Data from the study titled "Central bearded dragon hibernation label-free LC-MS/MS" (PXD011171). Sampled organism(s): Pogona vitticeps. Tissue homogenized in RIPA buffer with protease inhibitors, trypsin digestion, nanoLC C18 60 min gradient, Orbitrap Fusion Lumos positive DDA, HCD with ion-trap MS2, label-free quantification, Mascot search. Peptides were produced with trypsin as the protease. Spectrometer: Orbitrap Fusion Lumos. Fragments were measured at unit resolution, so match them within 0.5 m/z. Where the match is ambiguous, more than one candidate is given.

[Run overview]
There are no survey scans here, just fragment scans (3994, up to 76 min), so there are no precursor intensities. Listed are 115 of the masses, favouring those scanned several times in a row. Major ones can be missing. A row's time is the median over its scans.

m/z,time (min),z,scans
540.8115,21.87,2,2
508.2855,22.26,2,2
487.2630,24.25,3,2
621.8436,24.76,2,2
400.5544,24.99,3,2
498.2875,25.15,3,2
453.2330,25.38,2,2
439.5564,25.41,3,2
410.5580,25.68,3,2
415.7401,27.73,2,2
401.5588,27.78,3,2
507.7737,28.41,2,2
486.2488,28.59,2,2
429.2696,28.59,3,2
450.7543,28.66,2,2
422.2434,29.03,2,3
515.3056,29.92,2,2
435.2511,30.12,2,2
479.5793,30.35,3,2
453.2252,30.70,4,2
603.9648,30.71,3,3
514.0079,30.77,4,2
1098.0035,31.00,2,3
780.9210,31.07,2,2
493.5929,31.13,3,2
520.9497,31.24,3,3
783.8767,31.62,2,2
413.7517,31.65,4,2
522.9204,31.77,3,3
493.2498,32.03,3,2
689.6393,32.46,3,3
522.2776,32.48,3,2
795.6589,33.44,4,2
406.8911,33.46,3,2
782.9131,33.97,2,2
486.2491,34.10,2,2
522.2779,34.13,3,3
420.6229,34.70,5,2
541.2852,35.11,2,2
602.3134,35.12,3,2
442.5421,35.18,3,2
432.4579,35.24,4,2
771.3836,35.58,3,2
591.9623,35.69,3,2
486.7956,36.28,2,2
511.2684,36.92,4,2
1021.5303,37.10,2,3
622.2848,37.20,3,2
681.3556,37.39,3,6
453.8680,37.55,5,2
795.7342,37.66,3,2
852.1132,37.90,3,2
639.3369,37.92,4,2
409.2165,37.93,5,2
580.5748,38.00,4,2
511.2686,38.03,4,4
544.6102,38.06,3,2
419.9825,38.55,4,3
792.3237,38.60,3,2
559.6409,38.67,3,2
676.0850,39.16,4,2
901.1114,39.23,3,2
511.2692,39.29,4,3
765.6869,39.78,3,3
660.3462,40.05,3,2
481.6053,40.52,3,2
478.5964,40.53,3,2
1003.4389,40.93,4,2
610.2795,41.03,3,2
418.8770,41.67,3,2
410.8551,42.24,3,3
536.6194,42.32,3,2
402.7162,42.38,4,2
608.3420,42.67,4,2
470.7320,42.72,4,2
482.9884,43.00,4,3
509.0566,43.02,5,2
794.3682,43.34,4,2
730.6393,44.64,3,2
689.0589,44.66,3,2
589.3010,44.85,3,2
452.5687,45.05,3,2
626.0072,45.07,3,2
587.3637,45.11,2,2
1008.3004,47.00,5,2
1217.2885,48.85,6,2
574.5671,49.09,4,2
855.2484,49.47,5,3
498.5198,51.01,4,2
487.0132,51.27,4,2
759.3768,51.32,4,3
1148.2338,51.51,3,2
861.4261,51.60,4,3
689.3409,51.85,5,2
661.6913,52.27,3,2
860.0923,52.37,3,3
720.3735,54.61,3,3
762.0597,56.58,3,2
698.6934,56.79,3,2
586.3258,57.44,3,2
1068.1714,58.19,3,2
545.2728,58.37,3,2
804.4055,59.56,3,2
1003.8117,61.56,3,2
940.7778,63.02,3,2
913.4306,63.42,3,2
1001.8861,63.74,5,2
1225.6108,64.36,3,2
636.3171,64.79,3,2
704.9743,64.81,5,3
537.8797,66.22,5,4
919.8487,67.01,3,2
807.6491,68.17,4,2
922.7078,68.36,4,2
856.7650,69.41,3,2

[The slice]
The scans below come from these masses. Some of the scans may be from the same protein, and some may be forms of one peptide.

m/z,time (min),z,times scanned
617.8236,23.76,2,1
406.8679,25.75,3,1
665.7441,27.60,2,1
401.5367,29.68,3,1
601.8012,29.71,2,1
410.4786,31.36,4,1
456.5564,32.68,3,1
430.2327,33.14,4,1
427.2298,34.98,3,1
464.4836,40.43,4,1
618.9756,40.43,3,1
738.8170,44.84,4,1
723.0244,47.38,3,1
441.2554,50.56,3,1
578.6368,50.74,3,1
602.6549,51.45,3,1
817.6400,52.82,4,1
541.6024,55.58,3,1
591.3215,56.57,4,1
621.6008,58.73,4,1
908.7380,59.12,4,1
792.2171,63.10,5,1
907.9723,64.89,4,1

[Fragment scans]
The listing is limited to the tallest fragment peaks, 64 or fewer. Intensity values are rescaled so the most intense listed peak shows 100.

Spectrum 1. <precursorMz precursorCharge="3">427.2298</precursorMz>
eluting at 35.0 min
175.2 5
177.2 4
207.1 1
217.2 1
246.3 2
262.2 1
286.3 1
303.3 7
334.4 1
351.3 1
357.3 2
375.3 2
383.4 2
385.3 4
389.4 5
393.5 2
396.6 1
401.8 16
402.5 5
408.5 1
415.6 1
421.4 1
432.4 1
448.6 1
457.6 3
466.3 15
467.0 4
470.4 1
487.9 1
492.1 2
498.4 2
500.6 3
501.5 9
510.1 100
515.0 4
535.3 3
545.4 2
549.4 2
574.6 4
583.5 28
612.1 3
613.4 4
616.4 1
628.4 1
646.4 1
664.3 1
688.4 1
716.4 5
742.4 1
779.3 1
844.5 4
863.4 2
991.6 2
Peak annotations: 175.2 -> y1 | 303.3 -> y2 | 401.8 -> y6(2+) | 466.3 -> y7(2+) | 510.1 -> y8(2+) | 583.5 -> y9(2+) | 389.4 -> y9(3+) | 612.1 -> y10(2+)
Sequence: GGFSETRIEKR (high)
Source protein: Band 4.1-like protein 1 isoform X2 (EPB41L1, A0ABM5G5Z9)

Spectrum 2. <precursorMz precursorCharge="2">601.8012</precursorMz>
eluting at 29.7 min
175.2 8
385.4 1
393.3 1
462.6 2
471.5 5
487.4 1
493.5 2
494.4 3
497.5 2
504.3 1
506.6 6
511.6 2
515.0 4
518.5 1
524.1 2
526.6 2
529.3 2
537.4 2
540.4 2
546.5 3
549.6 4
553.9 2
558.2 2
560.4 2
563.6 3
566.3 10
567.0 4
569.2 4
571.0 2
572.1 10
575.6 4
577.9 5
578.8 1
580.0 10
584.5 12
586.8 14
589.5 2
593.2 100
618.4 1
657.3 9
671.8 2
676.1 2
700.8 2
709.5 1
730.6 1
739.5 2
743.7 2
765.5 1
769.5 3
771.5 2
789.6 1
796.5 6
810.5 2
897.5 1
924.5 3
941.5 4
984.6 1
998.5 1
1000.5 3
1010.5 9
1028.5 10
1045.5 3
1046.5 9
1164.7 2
Peak annotations: 657.3 -> y5 | 558.2 -> y9(2+) | 546.5 -> b5 | 810.5 -> b7 | 796.5 -> y6-17 | 529.3 -> b5-17 | 1000.5 -> a9 | 1010.5 -> b9-18 or y8-18 | 1028.5 -> b9 or y8 | 593.2 -> p-18(2+)
Sequence: SSSKRYTMSR (high)
Source protein: Band 4.1-like protein 1 isoform X2 (EPB41L1, A0ABM5G5Z9)

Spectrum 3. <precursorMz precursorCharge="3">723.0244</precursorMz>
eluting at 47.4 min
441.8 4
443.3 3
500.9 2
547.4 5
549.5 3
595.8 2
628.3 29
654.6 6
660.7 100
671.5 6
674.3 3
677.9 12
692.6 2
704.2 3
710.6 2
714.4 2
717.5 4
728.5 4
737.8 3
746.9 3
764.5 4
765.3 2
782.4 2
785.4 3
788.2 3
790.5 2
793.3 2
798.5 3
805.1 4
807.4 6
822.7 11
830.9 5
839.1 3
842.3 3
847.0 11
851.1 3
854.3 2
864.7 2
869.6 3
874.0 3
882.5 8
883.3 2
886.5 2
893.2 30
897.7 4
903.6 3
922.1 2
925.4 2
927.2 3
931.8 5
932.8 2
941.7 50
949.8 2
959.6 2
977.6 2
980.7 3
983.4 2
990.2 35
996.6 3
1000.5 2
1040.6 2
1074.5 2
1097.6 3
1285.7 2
Peak annotations: 671.5 -> y7 | 728.5 -> y8 | 785.4 -> y9 | 882.5 -> y10 | 996.6 -> y12 | 547.4 -> y13(2+) | 893.2 -> y21(2+) | 941.7 -> y22(2+) | 628.3 -> y22(3+) | 990.2 -> y23(2+) | 660.7 -> y23(3+) | 1074.5 -> b12 | 1285.7 -> b15 | 883.3 -> y10+i
Sequence: GMPPPLRGGPGGPGGPGGPGGPMGR (fairly high)
Source protein: RNA-binding protein EWS isoform X1 (EWSR1, A0A6J0U757)

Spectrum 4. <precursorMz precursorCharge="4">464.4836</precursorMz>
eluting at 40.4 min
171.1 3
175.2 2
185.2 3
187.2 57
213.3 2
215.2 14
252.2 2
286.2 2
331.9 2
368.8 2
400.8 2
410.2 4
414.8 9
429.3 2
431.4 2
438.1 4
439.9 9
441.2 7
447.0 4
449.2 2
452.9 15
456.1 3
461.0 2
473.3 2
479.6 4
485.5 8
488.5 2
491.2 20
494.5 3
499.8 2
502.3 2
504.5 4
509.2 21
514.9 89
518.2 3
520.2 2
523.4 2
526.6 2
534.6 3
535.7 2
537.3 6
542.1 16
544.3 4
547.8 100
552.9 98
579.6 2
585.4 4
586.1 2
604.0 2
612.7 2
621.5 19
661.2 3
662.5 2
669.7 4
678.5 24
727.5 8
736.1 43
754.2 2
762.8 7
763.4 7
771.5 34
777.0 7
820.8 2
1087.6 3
Peak annotations: 439.9 -> y7(2+) | 504.5 -> y8(2+) | 552.9 -> y9(2+) | 621.5 -> y10(2+) | 414.8 -> y10(3+) | 678.5 -> y11(2+) | 452.9 -> y11(3+) | 736.1 -> y12(2+) | 491.2 -> y12(3+) | 771.5 -> y13(2+) | 514.9 -> y13(3+) | 547.8 -> y14(3+) | 215.2 -> b2 | 187.2 -> a2 | 286.2 -> a3 | 542.1 -> y14-17(3+) or y14-18(3+)
Sequence: TLVADNHPESERISMR (high)
Source protein: Spectrin beta chain (SPTBN1, A0ABM5FDW6)

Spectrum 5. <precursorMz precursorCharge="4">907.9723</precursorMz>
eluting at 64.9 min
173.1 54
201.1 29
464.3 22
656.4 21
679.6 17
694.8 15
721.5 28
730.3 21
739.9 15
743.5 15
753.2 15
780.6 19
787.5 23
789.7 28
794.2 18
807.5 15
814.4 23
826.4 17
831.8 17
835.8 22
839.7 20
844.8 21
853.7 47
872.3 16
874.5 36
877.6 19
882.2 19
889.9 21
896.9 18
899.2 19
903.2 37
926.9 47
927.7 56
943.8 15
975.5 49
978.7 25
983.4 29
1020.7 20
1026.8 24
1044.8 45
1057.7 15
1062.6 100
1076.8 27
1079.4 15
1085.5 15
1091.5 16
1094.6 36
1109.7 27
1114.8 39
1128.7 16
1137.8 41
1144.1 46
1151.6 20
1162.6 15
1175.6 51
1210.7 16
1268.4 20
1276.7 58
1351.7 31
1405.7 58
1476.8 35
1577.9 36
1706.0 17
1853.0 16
Peak annotations: 787.5 -> y7 | 874.5 -> y8 | 975.5 -> y9 | 1062.6 -> y10 | 1175.6 -> y11 | 1276.7 -> y12 | 1405.7 -> y13 | 1476.8 -> y14 | 1577.9 -> y15 | 789.7 -> y15(2+) | 853.7 -> y17(2+) | 1853.0 -> y18 | 926.9 -> y18(2+) | 983.4 -> y19(2+) | 1151.6 -> y22(2+) | 1044.8 -> y31(3+) | 1114.8 -> y33(3+) | 201.1 -> b2 | 1128.7 -> b12 | 1026.8 -> b21(2+) | 826.4 -> b9-18 | 173.1 -> a2 | 1706.0 -> y17 or y34-18(2+)
Sequence: SISPITSSAVGKEAFTSLFGATAETLSTSTTTHVTK (high)
Source protein: Band 4.1-like protein 1 isoform X2 (EPB41L1, A0ABM5G5Z9)

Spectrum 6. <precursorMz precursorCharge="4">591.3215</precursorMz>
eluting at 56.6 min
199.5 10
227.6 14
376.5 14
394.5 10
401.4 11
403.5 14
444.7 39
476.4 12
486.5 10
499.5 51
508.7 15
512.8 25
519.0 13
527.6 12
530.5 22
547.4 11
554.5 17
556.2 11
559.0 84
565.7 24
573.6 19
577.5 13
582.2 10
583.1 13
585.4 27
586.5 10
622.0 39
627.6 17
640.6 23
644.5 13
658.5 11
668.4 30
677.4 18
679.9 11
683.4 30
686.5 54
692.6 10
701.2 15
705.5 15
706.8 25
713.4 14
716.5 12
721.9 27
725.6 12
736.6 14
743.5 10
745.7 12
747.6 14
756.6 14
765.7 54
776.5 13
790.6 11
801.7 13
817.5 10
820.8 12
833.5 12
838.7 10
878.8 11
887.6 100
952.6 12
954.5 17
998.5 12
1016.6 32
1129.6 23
Peak annotations: 499.5 -> y5 | 627.6 -> y6 | 790.6 -> y7 | 887.6 -> y8 | 444.7 -> y8(2+) | 1016.6 -> y9 | 1129.6 -> y10 | 622.0 -> y11(2+) | 721.9 -> y13(2+) | 765.7 -> y14(2+) | 745.7 -> y20(3+) | 585.4 -> b6 | 686.5 -> b7 | 833.5 -> b8 | 668.4 -> b7-18 | 586.5 -> b6+i
Sequence: GADKVNTFSSLLLEPYKPPSAK (high)
Source protein: ATPase GET3 (ASNA1, A0A6J0V2Z7)

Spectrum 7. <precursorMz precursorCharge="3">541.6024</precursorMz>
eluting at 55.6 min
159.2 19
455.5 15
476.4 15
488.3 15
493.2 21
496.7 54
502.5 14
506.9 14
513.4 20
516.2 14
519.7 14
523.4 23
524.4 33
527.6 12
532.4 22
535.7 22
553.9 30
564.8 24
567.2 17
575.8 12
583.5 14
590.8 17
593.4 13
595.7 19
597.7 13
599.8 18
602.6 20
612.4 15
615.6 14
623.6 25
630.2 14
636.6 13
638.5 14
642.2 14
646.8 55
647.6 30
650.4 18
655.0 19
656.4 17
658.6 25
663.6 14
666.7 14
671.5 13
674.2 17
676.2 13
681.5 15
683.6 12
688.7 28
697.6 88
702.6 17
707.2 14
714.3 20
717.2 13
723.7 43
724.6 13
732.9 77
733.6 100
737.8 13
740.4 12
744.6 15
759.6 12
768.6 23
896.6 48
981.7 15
Peak annotations: 488.3 -> y4 | 496.7 -> y8(2+) | 553.9 -> y9(2+) | 646.8 -> y10(2+) | 697.6 -> y11(2+) | 732.9 -> y12(2+) | 768.6 -> y13(2+) | 535.7 -> p-18(3+)
Sequence: SAATWDERFAALER (high)
Source protein: Spectrin beta chain (SPTBN1, A0ABM5FDW6)

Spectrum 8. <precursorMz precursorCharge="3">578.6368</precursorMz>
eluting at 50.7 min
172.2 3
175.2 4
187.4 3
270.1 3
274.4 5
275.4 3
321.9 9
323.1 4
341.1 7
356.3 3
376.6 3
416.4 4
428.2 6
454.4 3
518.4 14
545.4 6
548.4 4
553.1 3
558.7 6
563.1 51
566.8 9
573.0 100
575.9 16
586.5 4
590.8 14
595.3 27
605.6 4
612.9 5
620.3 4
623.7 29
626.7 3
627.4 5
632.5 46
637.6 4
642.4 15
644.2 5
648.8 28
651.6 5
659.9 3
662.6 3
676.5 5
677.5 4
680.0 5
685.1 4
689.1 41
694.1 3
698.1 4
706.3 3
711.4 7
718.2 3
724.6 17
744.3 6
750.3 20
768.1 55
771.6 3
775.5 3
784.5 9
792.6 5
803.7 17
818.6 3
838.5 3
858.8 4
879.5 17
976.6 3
Peak annotations: 175.2 -> y1 | 711.4 -> y5 | 879.5 -> y7 | 518.4 -> y8(2+) | 575.9 -> y9(2+) | 632.5 -> y10(2+) | 689.1 -> y11(2+) | 724.6 -> y12(2+) | 768.1 -> y13(2+) | 803.7 -> y14(2+) | 642.4 -> b12(2+) | 566.8 -> y9-18(2+) | 270.1 -> b3-17 | 172.2 -> a2 | 623.7 -> y10-18(2+) or y10-17(2+) | 573.0 -> p-18(3+)
Sequence: QASALIDRPAPYFER (high)
Source protein: Band 4.1-like protein 1 isoform X2 (EPB41L1, A0ABM5G5Z9)

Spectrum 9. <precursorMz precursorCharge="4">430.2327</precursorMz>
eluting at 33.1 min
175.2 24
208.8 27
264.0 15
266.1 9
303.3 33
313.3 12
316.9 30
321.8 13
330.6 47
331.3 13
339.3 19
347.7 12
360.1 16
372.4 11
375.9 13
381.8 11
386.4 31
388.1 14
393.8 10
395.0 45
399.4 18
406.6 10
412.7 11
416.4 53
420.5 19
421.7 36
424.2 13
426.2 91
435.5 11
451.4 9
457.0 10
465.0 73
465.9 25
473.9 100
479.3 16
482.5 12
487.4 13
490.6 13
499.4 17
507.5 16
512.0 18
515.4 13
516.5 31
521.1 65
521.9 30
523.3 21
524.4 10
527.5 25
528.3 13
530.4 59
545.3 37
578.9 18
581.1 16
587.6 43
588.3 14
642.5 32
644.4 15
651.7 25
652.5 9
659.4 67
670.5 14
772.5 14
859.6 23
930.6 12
Peak annotations: 175.2 -> y1 | 303.3 -> y2 | 416.4 -> y3 | 208.8 -> y3(2+) | 545.3 -> y4 | 659.4 -> y5 | 772.5 -> y6 | 930.6 -> y8 | 266.1 -> b2 | 523.3 -> b4 | 395.0 -> b6(2+) | 473.9 -> b8(2+) | 587.6 -> b10(2+) | 465.0 -> b8-18(2+) | 330.6 -> y5(2+) or b5(2+) | 642.5 -> y5-17 or b5-18 | 859.6 -> y7 or b7
Sequence: HKQEHQASINELKR (high)
Source protein: Band 4.1-like protein 1 isoform X2 (EPB41L1, A0ABM5G5Z9)

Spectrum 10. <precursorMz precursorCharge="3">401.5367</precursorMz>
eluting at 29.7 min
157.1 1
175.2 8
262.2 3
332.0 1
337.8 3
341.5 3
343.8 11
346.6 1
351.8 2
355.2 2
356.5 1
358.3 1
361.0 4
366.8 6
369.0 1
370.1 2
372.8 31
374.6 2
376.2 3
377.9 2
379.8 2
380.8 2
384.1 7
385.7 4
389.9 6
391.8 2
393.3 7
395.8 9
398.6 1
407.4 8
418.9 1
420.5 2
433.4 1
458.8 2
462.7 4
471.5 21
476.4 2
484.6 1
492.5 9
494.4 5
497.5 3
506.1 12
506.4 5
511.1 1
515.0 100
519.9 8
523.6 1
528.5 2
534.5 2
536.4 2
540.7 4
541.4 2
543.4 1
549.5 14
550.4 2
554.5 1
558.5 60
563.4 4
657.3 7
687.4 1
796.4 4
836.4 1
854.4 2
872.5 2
Peak annotations: 393.3 -> y3 | 494.4 -> y4 | 657.3 -> y5 | 407.4 -> y6(2+) | 558.5 -> y9(2+) | 372.8 -> y9(3+) | 355.2 -> b6(2+) | 796.4 -> y6-17 | 549.5 -> y9-18(2+) | 343.8 -> y8(3+) or b9(3+) | 471.5 -> y7(2+) or b8(2+) | 506.1 -> y8-18(2+) or b9-18(2+) | 515.0 -> y8(2+) or b9(2+) | 395.8 -> p-18(3+)
Sequence: SSSKRYTMSR (high)
Source protein: Band 4.1-like protein 1 isoform X2 (EPB41L1, A0ABM5G5Z9)

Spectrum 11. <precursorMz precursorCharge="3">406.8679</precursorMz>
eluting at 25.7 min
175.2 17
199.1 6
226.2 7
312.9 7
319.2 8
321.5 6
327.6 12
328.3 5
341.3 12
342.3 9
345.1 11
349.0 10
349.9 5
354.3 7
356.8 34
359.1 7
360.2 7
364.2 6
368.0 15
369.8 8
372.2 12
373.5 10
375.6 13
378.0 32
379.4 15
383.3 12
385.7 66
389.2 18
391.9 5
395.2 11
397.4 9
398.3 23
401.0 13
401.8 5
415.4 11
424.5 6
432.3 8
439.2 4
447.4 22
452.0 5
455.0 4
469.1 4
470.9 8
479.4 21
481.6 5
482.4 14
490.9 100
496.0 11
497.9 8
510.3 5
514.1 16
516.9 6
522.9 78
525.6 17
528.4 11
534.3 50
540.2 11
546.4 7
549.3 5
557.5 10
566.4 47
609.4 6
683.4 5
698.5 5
Relative to scan 10, this peptide measures about 15.99 Da heavier. Shifted by that mass, divided by the ion's charge: scan 10's y4 to 510.3, y6(2+) to 415.4, y9(2+) to 566.4, y9(3+) to 378.0.
Peak annotations: 510.3 -> y4 | 415.4 -> y6(2+) | 566.4 -> y9(2+) | 378.0 -> y9(3+) | 546.4 -> b5 | 175.2 -> y1 or b2 | 349.0 -> y8(3+) or b9(3+) | 479.4 -> b8(2+) or y7(2+) | 522.9 -> y8(2+) or b9(2+) | 401.0 -> p-18(3+)
Sequence: SSSKRYTM[+15.9949]SR (high)
Source protein: Band 4.1-like protein 1 isoform X2 (EPB41L1, A0ABM5G5Z9)

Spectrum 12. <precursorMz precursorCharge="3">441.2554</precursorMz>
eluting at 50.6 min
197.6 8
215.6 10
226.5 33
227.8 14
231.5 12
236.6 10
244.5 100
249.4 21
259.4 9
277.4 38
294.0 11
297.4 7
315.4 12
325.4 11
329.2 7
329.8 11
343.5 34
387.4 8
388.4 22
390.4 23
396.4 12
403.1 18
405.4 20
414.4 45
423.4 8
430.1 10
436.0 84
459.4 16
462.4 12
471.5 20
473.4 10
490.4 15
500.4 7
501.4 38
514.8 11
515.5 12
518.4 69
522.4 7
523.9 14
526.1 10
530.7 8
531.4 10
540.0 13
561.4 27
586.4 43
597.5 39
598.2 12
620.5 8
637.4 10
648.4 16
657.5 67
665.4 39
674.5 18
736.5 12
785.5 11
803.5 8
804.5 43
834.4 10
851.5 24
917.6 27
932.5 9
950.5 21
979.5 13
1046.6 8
Peak annotations: 244.5 -> y2 | 804.5 -> y7 | 403.1 -> y7(2+) | 518.4 -> b5 | 803.5 -> b8 | 950.5 -> b9 | 540.0 -> b10(2+) | 501.4 -> y4-18 | 500.4 -> b5-18 | 530.7 -> y10(2+) or b10-18(2+)
Sequence: VYLAAVVSFQPK (very low)
Source protein: Uncharacterized protein (LOC140707569, A0ABM5GJ21), if the peptide is right

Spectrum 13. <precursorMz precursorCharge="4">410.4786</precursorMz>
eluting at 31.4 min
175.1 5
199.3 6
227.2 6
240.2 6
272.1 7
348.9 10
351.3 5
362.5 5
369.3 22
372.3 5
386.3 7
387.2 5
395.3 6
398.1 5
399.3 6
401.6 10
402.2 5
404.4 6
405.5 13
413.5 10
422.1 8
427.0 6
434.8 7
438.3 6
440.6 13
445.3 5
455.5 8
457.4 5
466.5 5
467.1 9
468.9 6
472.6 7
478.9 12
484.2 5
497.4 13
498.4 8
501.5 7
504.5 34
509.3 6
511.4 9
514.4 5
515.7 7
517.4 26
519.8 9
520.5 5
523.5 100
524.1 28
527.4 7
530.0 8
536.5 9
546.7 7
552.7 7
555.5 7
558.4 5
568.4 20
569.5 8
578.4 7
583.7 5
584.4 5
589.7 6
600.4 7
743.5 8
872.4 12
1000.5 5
Peak annotations: 175.1 -> y1 | 272.1 -> y2 | 369.3 -> y3 | 497.4 -> y4 | 568.4 -> y5 | 348.9 -> y6(2+) | 413.5 -> y7(2+) | 504.5 -> y13(3+) | 523.5 -> y14(3+) | 584.4 -> b6 | 536.5 -> b10(2+) | 509.3 -> b5-18 | 569.5 -> y5+i
Sequence: AGLREGTEEKAKPPR (high)
Source protein: Band 4.1-like protein 1 isoform X2 (EPB41L1, A0ABM5G5Z9)

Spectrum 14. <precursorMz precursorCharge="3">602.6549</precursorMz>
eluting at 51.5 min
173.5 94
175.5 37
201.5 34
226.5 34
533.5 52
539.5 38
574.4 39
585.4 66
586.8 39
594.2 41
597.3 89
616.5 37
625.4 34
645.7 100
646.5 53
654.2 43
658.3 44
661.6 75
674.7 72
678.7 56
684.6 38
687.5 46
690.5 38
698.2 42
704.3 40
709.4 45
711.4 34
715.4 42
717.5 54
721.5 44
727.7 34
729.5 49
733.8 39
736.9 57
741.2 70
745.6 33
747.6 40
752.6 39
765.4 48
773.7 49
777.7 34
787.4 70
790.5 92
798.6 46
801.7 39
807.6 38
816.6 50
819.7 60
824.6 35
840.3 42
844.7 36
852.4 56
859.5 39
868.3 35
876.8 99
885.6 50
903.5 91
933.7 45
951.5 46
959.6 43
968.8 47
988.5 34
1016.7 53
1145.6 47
Peak annotations: 533.5 -> y4 | 661.6 -> y5 | 790.5 -> y6 | 539.5 -> y9(2+) | 645.7 -> y11(2+) | 616.5 -> b5 | 729.5 -> b6 | 1016.7 -> b9 | 1145.6 -> b10 | 903.5 -> y7 or b8
Sequence: SSWRVISSIEQKTER (high)
Source protein: 14-3-3 protein beta/alpha (YWHAB, A0A6J0TBJ5)

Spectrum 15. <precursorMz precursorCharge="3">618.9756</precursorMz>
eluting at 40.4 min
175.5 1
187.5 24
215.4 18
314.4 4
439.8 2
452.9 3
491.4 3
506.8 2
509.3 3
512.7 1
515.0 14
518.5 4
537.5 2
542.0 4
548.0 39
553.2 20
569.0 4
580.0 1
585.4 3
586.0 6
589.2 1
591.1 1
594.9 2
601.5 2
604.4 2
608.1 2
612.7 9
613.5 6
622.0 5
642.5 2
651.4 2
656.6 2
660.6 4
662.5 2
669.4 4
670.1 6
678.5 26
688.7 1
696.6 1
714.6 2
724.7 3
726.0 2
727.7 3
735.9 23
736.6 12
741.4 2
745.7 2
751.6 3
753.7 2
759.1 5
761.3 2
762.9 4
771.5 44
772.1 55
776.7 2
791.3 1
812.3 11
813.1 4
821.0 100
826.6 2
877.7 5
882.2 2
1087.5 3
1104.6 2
The same neutral mass as scan 4, in a different charge state and at about the same time. The peaks in common include that scan's b2, y9(2+), y11(2+), y12(2+), y13(2+), y13(3+) and y14(3+).
Peak annotations: 662.5 -> y5 | 1104.6 -> y9 | 553.2 -> y9(2+) | 678.5 -> y11(2+) | 735.9 -> y12(2+) | 771.5 -> y13(2+) | 515.0 -> y13(3+) | 821.0 -> y14(2+) | 548.0 -> y14(3+) | 877.7 -> y15(2+) | 215.4 -> b2 | 751.6 -> b7 | 1087.5 -> y9-17 | 669.4 -> y11-18(2+) | 812.3 -> y14-18(2+) or y14-17(2+)
Sequence: TLVADNHPESERISMR (high)
Source protein: Spectrin beta chain (SPTBN1, A0ABM5FDW6)

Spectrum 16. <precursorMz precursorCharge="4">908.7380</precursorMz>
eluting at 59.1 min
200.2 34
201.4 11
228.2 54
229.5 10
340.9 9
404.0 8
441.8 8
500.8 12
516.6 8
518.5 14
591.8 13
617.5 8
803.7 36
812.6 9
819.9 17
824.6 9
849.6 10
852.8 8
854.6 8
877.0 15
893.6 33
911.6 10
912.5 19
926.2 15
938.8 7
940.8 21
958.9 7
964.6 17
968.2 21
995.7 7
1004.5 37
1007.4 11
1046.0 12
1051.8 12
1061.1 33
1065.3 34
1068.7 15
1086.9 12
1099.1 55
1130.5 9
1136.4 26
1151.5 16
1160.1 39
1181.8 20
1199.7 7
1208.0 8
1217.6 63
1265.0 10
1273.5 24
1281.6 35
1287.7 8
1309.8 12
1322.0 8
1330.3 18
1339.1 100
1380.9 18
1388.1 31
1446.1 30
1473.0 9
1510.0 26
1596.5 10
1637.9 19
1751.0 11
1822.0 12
Peak annotations: 803.7 -> y7 | 940.8 -> y8 | 1068.7 -> y9 | 1181.8 -> y10 | 1309.8 -> y11 | 1380.9 -> y12 | 1510.0 -> y13 | 1637.9 -> y14 | 819.9 -> y14(2+) | 1751.0 -> y15 | 1822.0 -> y16 | 911.6 -> y16(2+) | 968.2 -> y17(2+) | 1160.1 -> y21(2+) | 1217.6 -> y22(2+) | 1281.6 -> y23(2+) | 854.6 -> y23(3+) | 1339.1 -> y24(2+) | 1388.1 -> y25(2+) | 926.2 -> y25(3+) | 1446.1 -> y26(2+) | 964.6 -> y26(3+) | 1007.4 -> y27(3+) | 1046.0 -> y28(3+) | 1596.5 -> y29(2+) | 1136.4 -> y31(3+) | 1199.7 -> b11 | 849.6 -> b16(2+) | 1086.9 -> y20-18(2+) | 938.8 -> b9-18 | 591.8 -> y10(2+) or y5
Sequence: IIITGDEDVDQDQALALAIKEAKLQHPDMLVTK (high)
Source protein: Band 4.1-like protein 1 isoform X2 (EPB41L1, A0ABM5G5Z9)

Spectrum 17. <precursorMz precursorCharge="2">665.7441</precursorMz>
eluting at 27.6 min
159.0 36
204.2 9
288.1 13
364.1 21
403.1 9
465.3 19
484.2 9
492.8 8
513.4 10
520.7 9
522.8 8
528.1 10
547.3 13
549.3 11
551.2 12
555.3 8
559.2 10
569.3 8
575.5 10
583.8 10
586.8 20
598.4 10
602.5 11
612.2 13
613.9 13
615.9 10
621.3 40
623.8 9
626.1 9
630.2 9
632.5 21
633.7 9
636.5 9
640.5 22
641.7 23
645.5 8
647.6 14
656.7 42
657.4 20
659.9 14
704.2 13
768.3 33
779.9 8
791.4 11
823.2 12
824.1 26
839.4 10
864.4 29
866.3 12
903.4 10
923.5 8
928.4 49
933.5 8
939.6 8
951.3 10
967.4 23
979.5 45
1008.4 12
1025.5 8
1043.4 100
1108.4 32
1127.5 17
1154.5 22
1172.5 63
Peak annotations: nothing assigned
Sequence: no reliable match

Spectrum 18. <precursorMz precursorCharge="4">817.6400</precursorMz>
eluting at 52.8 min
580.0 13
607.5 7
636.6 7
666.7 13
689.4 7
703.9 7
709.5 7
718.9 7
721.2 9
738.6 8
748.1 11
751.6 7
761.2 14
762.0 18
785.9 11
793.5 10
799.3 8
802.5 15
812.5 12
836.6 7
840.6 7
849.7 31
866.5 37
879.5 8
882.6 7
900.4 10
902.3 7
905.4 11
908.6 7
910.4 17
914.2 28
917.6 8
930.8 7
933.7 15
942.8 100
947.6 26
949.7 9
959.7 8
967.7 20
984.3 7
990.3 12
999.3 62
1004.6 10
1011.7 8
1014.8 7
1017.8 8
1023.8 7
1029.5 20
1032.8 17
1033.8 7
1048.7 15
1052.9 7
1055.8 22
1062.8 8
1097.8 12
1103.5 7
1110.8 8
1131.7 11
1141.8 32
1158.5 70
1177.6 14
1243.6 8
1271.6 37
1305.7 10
Peak annotations: nothing assigned
Sequence: unknown

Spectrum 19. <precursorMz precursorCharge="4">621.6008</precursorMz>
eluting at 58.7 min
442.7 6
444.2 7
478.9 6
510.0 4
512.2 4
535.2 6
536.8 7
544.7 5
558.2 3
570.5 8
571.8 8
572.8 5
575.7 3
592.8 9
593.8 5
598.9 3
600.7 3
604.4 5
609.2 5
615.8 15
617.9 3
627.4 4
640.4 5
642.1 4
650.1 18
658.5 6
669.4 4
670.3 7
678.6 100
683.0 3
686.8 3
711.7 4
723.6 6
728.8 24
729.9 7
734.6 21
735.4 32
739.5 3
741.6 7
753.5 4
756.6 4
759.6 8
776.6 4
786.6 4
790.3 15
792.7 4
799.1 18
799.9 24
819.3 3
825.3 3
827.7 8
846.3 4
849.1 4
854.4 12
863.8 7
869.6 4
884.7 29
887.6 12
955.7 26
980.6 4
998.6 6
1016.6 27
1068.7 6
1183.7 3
Peak annotations: 728.8 -> y6 | 827.7 -> y7 | 884.7 -> y8 | 955.7 -> y9 | 1068.7 -> y10 | 592.8 -> y11(2+) | 734.6 -> y14(2+) | 799.1 -> y15(2+) | 658.5 -> b6 | 759.6 -> b7 | 887.6 -> b8 | 1016.6 -> b9 | 790.3 -> y15-18(2+) | 854.4 -> y16-18(2+) | 741.6 -> b7-18 | 729.9 -> y6+i
Sequence: TKVIESTQELGNDLAGVIALQRK (high)
Source protein: Spectrin beta chain (SPTBN1, A0ABM5FDW6)

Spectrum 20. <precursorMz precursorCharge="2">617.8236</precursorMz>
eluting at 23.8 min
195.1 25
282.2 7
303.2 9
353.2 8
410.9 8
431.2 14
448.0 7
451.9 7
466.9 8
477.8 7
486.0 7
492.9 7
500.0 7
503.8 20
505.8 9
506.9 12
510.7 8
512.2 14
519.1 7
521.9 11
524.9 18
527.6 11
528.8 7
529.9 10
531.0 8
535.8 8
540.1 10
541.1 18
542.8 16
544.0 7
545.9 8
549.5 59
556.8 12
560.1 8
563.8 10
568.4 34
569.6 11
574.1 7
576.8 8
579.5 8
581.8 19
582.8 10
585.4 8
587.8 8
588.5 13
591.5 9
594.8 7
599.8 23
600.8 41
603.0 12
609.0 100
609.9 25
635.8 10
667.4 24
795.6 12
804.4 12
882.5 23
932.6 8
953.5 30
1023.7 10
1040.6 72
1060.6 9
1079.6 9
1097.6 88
Peak annotations: 303.2 -> y2 | 431.2 -> y3 | 568.4 -> y4 | 667.4 -> y5 | 795.6 -> y6 | 882.5 -> y7 | 953.5 -> y8 | 1040.6 -> y9 | 1097.6 -> y10 | 549.5 -> y10(2+) | 195.1 -> b2 | 282.2 -> b3 | 353.2 -> b4 | 804.4 -> b8 | 932.6 -> b9 | 466.9 -> b9(2+) | 1060.6 -> b10 | 1079.6 -> y10-18 | 609.0 -> p-18(2+)
Sequence: HGSASQVHKQR (high)
Source protein: Neurofibromin isoform X1 (NF1, A0ABM5EN50)

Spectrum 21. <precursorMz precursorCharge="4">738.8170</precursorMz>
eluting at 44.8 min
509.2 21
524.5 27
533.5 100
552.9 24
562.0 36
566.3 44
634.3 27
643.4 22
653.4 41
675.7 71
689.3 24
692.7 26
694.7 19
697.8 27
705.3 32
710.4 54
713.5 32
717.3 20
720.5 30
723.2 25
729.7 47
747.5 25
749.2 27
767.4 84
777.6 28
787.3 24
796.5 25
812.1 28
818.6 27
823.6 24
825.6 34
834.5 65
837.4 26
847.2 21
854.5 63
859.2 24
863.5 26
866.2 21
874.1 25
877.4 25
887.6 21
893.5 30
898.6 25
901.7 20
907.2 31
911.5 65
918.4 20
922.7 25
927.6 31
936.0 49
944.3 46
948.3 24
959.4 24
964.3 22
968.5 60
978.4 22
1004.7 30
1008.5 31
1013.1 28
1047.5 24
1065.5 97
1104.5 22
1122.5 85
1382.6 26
Peak annotations: 509.2 -> y5 | 566.3 -> y6 | 653.4 -> y7 | 710.4 -> y8 | 767.4 -> y9 | 854.5 -> y10 | 911.5 -> y11 | 968.5 -> y12 | 643.4 -> y15(2+) | 877.4 -> b9 | 1008.5 -> b10 | 1382.6 -> b14 | 777.6 -> b17(2+) | 834.5 -> b18(2+) | 837.4 -> y10-17 | 533.5 -> b11(2+) or y13(2+) | 562.0 -> b12(2+) or y14(2+) | 720.5 -> b15(2+) or y17-17(2+) | 944.3 -> b20(2+) or y22(2+) | 1047.5 -> y13-18 or b11-18 | 1065.5 -> y13 or b11 | 1104.5 -> b12-18 or y14-18 | 1122.5 -> y14 or b12
Sequence: SGNFGGSRNMGGPYGGGNYGPGGSGGSGGYGGR (high)
Source protein: Heterogeneous nuclear ribonucleoproteins A2/B1 isoform X3 (HNRNPA2B1, A0A6J0SJE1)

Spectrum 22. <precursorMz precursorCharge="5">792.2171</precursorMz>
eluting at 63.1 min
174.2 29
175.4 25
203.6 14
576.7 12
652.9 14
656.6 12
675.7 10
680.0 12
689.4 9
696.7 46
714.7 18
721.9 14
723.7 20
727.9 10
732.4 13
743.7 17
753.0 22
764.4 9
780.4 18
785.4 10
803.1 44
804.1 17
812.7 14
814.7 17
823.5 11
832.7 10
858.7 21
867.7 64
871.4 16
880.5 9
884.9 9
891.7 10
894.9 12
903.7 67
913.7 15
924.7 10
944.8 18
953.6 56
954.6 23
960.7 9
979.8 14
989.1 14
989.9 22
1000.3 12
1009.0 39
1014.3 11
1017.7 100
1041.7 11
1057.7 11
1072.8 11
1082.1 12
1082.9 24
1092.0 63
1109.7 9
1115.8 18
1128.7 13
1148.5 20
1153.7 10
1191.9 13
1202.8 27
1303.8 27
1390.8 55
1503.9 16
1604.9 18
Against scan 5, this peptide measures about 328.19 Da heavier. Recurring here: scan 5's b12. Shifted by that mass: that scan's y7 to 1115.8 (y10 here), y8 to 1202.8 (y11 here), y9 to 1303.8 (y12 here), y10 to 1390.8 (y13 here), y11 to 1503.9 (y14 here).
Peak annotations: 174.2 -> y3(2+) | 812.7 -> y7 | 913.7 -> y8 | 1115.8 -> y10 | 1202.8 -> y11 | 1303.8 -> y12 | 1390.8 -> y13 | 1503.9 -> y14 | 1604.9 -> y15 | 803.1 -> y15(2+) | 867.7 -> y16(2+) | 989.1 -> y19(2+) | 1017.7 -> y20(2+) | 727.9 -> y21(3+) | 1128.7 -> b12 | 832.7 -> b17(2+) | 953.6 -> y18(2+) or b19-18(2+)
Sequence: SISPITSSAVGKEAFTSLFGATAETLSTSTTTHVTKTVK (high)
Source protein: Band 4.1-like protein 1 isoform X2 (EPB41L1, A0ABM5G5Z9)

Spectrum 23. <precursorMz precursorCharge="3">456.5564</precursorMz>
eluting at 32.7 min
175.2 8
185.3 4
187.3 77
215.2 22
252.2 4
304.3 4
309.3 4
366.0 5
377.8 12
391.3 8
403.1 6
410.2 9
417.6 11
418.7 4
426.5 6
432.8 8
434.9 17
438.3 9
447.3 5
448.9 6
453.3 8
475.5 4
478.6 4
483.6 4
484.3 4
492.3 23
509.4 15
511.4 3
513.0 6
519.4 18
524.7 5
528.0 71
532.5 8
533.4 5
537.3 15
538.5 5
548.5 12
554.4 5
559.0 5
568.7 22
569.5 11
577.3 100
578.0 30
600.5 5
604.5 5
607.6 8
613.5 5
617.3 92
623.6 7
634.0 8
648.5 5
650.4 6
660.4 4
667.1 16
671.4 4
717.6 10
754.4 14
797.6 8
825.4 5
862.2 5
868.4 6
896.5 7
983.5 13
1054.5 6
Against scan 15, the neutral mass is about 487.26 Da lighter. Recurring here: that scan's b2. Moved by the same mass, divided by the ion's charge: that scan's y5 to 175.2 (y1 here), y9 to 617.3 (y5 here), y9(2+) to 309.3 (y5(2+) here), y11(2+) to 434.9 (y7(2+) here), y12(2+) to 492.3 (y8(2+) here).
Peak annotations: 175.2 -> y1 | 304.3 -> y2 | 391.3 -> y3 | 617.3 -> y5 | 309.3 -> y5(2+) | 754.4 -> y6 | 377.8 -> y6(2+) | 868.4 -> y7 | 434.9 -> y7(2+) | 983.5 -> y8 | 492.3 -> y8(2+) | 1054.5 -> y9 | 528.0 -> y9(2+) | 577.3 -> y10(2+) | 634.0 -> y11(2+) | 215.2 -> b2 | 187.3 -> a2
Sequence: TLVADNHPESER (high)
Source protein: Spectrin beta chain (SPTBN1, A0ABM5FDW6)

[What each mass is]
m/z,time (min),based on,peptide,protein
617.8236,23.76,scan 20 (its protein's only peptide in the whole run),HGSASQVHKQR,NF1 (rests on one peptide)
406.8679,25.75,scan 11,SSSKRYTM[+15.9949]SR,EPB41L1
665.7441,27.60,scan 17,unknown,-
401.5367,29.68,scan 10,SSSKRYTMSR,EPB41L1
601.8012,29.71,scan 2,SSSKRYTMSR,EPB41L1
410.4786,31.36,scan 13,AGLREGTEEKAKPPR,EPB41L1
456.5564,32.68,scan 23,TLVADNHPESER,SPTBN1
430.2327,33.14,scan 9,HKQEHQASINELKR,EPB41L1
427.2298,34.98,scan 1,GGFSETRIEKR,EPB41L1
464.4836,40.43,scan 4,TLVADNHPESERISMR,SPTBN1
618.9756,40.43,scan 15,TLVADNHPESERISMR,SPTBN1
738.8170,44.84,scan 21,SGNFGGSRNMGGPYGGGNYGPGGSGGSGGYGGR,HNRNPA2B1
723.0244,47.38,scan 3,GMPPPLRGGPGGPGGPGGPGGPMGR,EWSR1
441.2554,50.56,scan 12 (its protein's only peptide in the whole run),VYLAAVVSFQPK (only a guess),"Uncharacterized protein (A0ABM5GJ21), if the peptide is right (rests on one peptide)"
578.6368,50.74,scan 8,QASALIDRPAPYFER,EPB41L1
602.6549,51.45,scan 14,SSWRVISSIEQKTER,YWHAB
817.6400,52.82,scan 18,unknown,-
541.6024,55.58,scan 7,SAATWDERFAALER,SPTBN1
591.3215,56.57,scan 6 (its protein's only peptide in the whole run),GADKVNTFSSLLLEPYKPPSAK,ASNA1 (rests on one peptide)
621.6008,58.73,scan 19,TKVIESTQELGNDLAGVIALQRK,SPTBN1
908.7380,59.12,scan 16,IIITGDEDVDQDQALALAIKEAKLQHPDMLVTK,EPB41L1
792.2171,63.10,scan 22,SISPITSSAVGKEAFTSLFGATAETLSTSTTTHVTKTVK,EPB41L1
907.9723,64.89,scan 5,SISPITSSAVGKEAFTSLFGATAETLSTSTTTHVTK,EPB41L1

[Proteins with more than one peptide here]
- Scans 1, 2, 5, 8, 9, 10, 11, 13, 16 and 22: 8 peptides of Band 4.1-like protein 1 isoform X2 (EPB41L1, A0ABM5G5Z9). These scans cover residues 409-433, 496-509, 1595-1609 and 1790-1872 of its 1893 residues.
- Scans 4, 7, 15, 19 and 23: 4 peptides of Spectrin beta chain (SPTBN1, A0ABM5FDW6). These scans cover residues 975-997, 1656-1671 and 2064-2077 of its 2359 residues.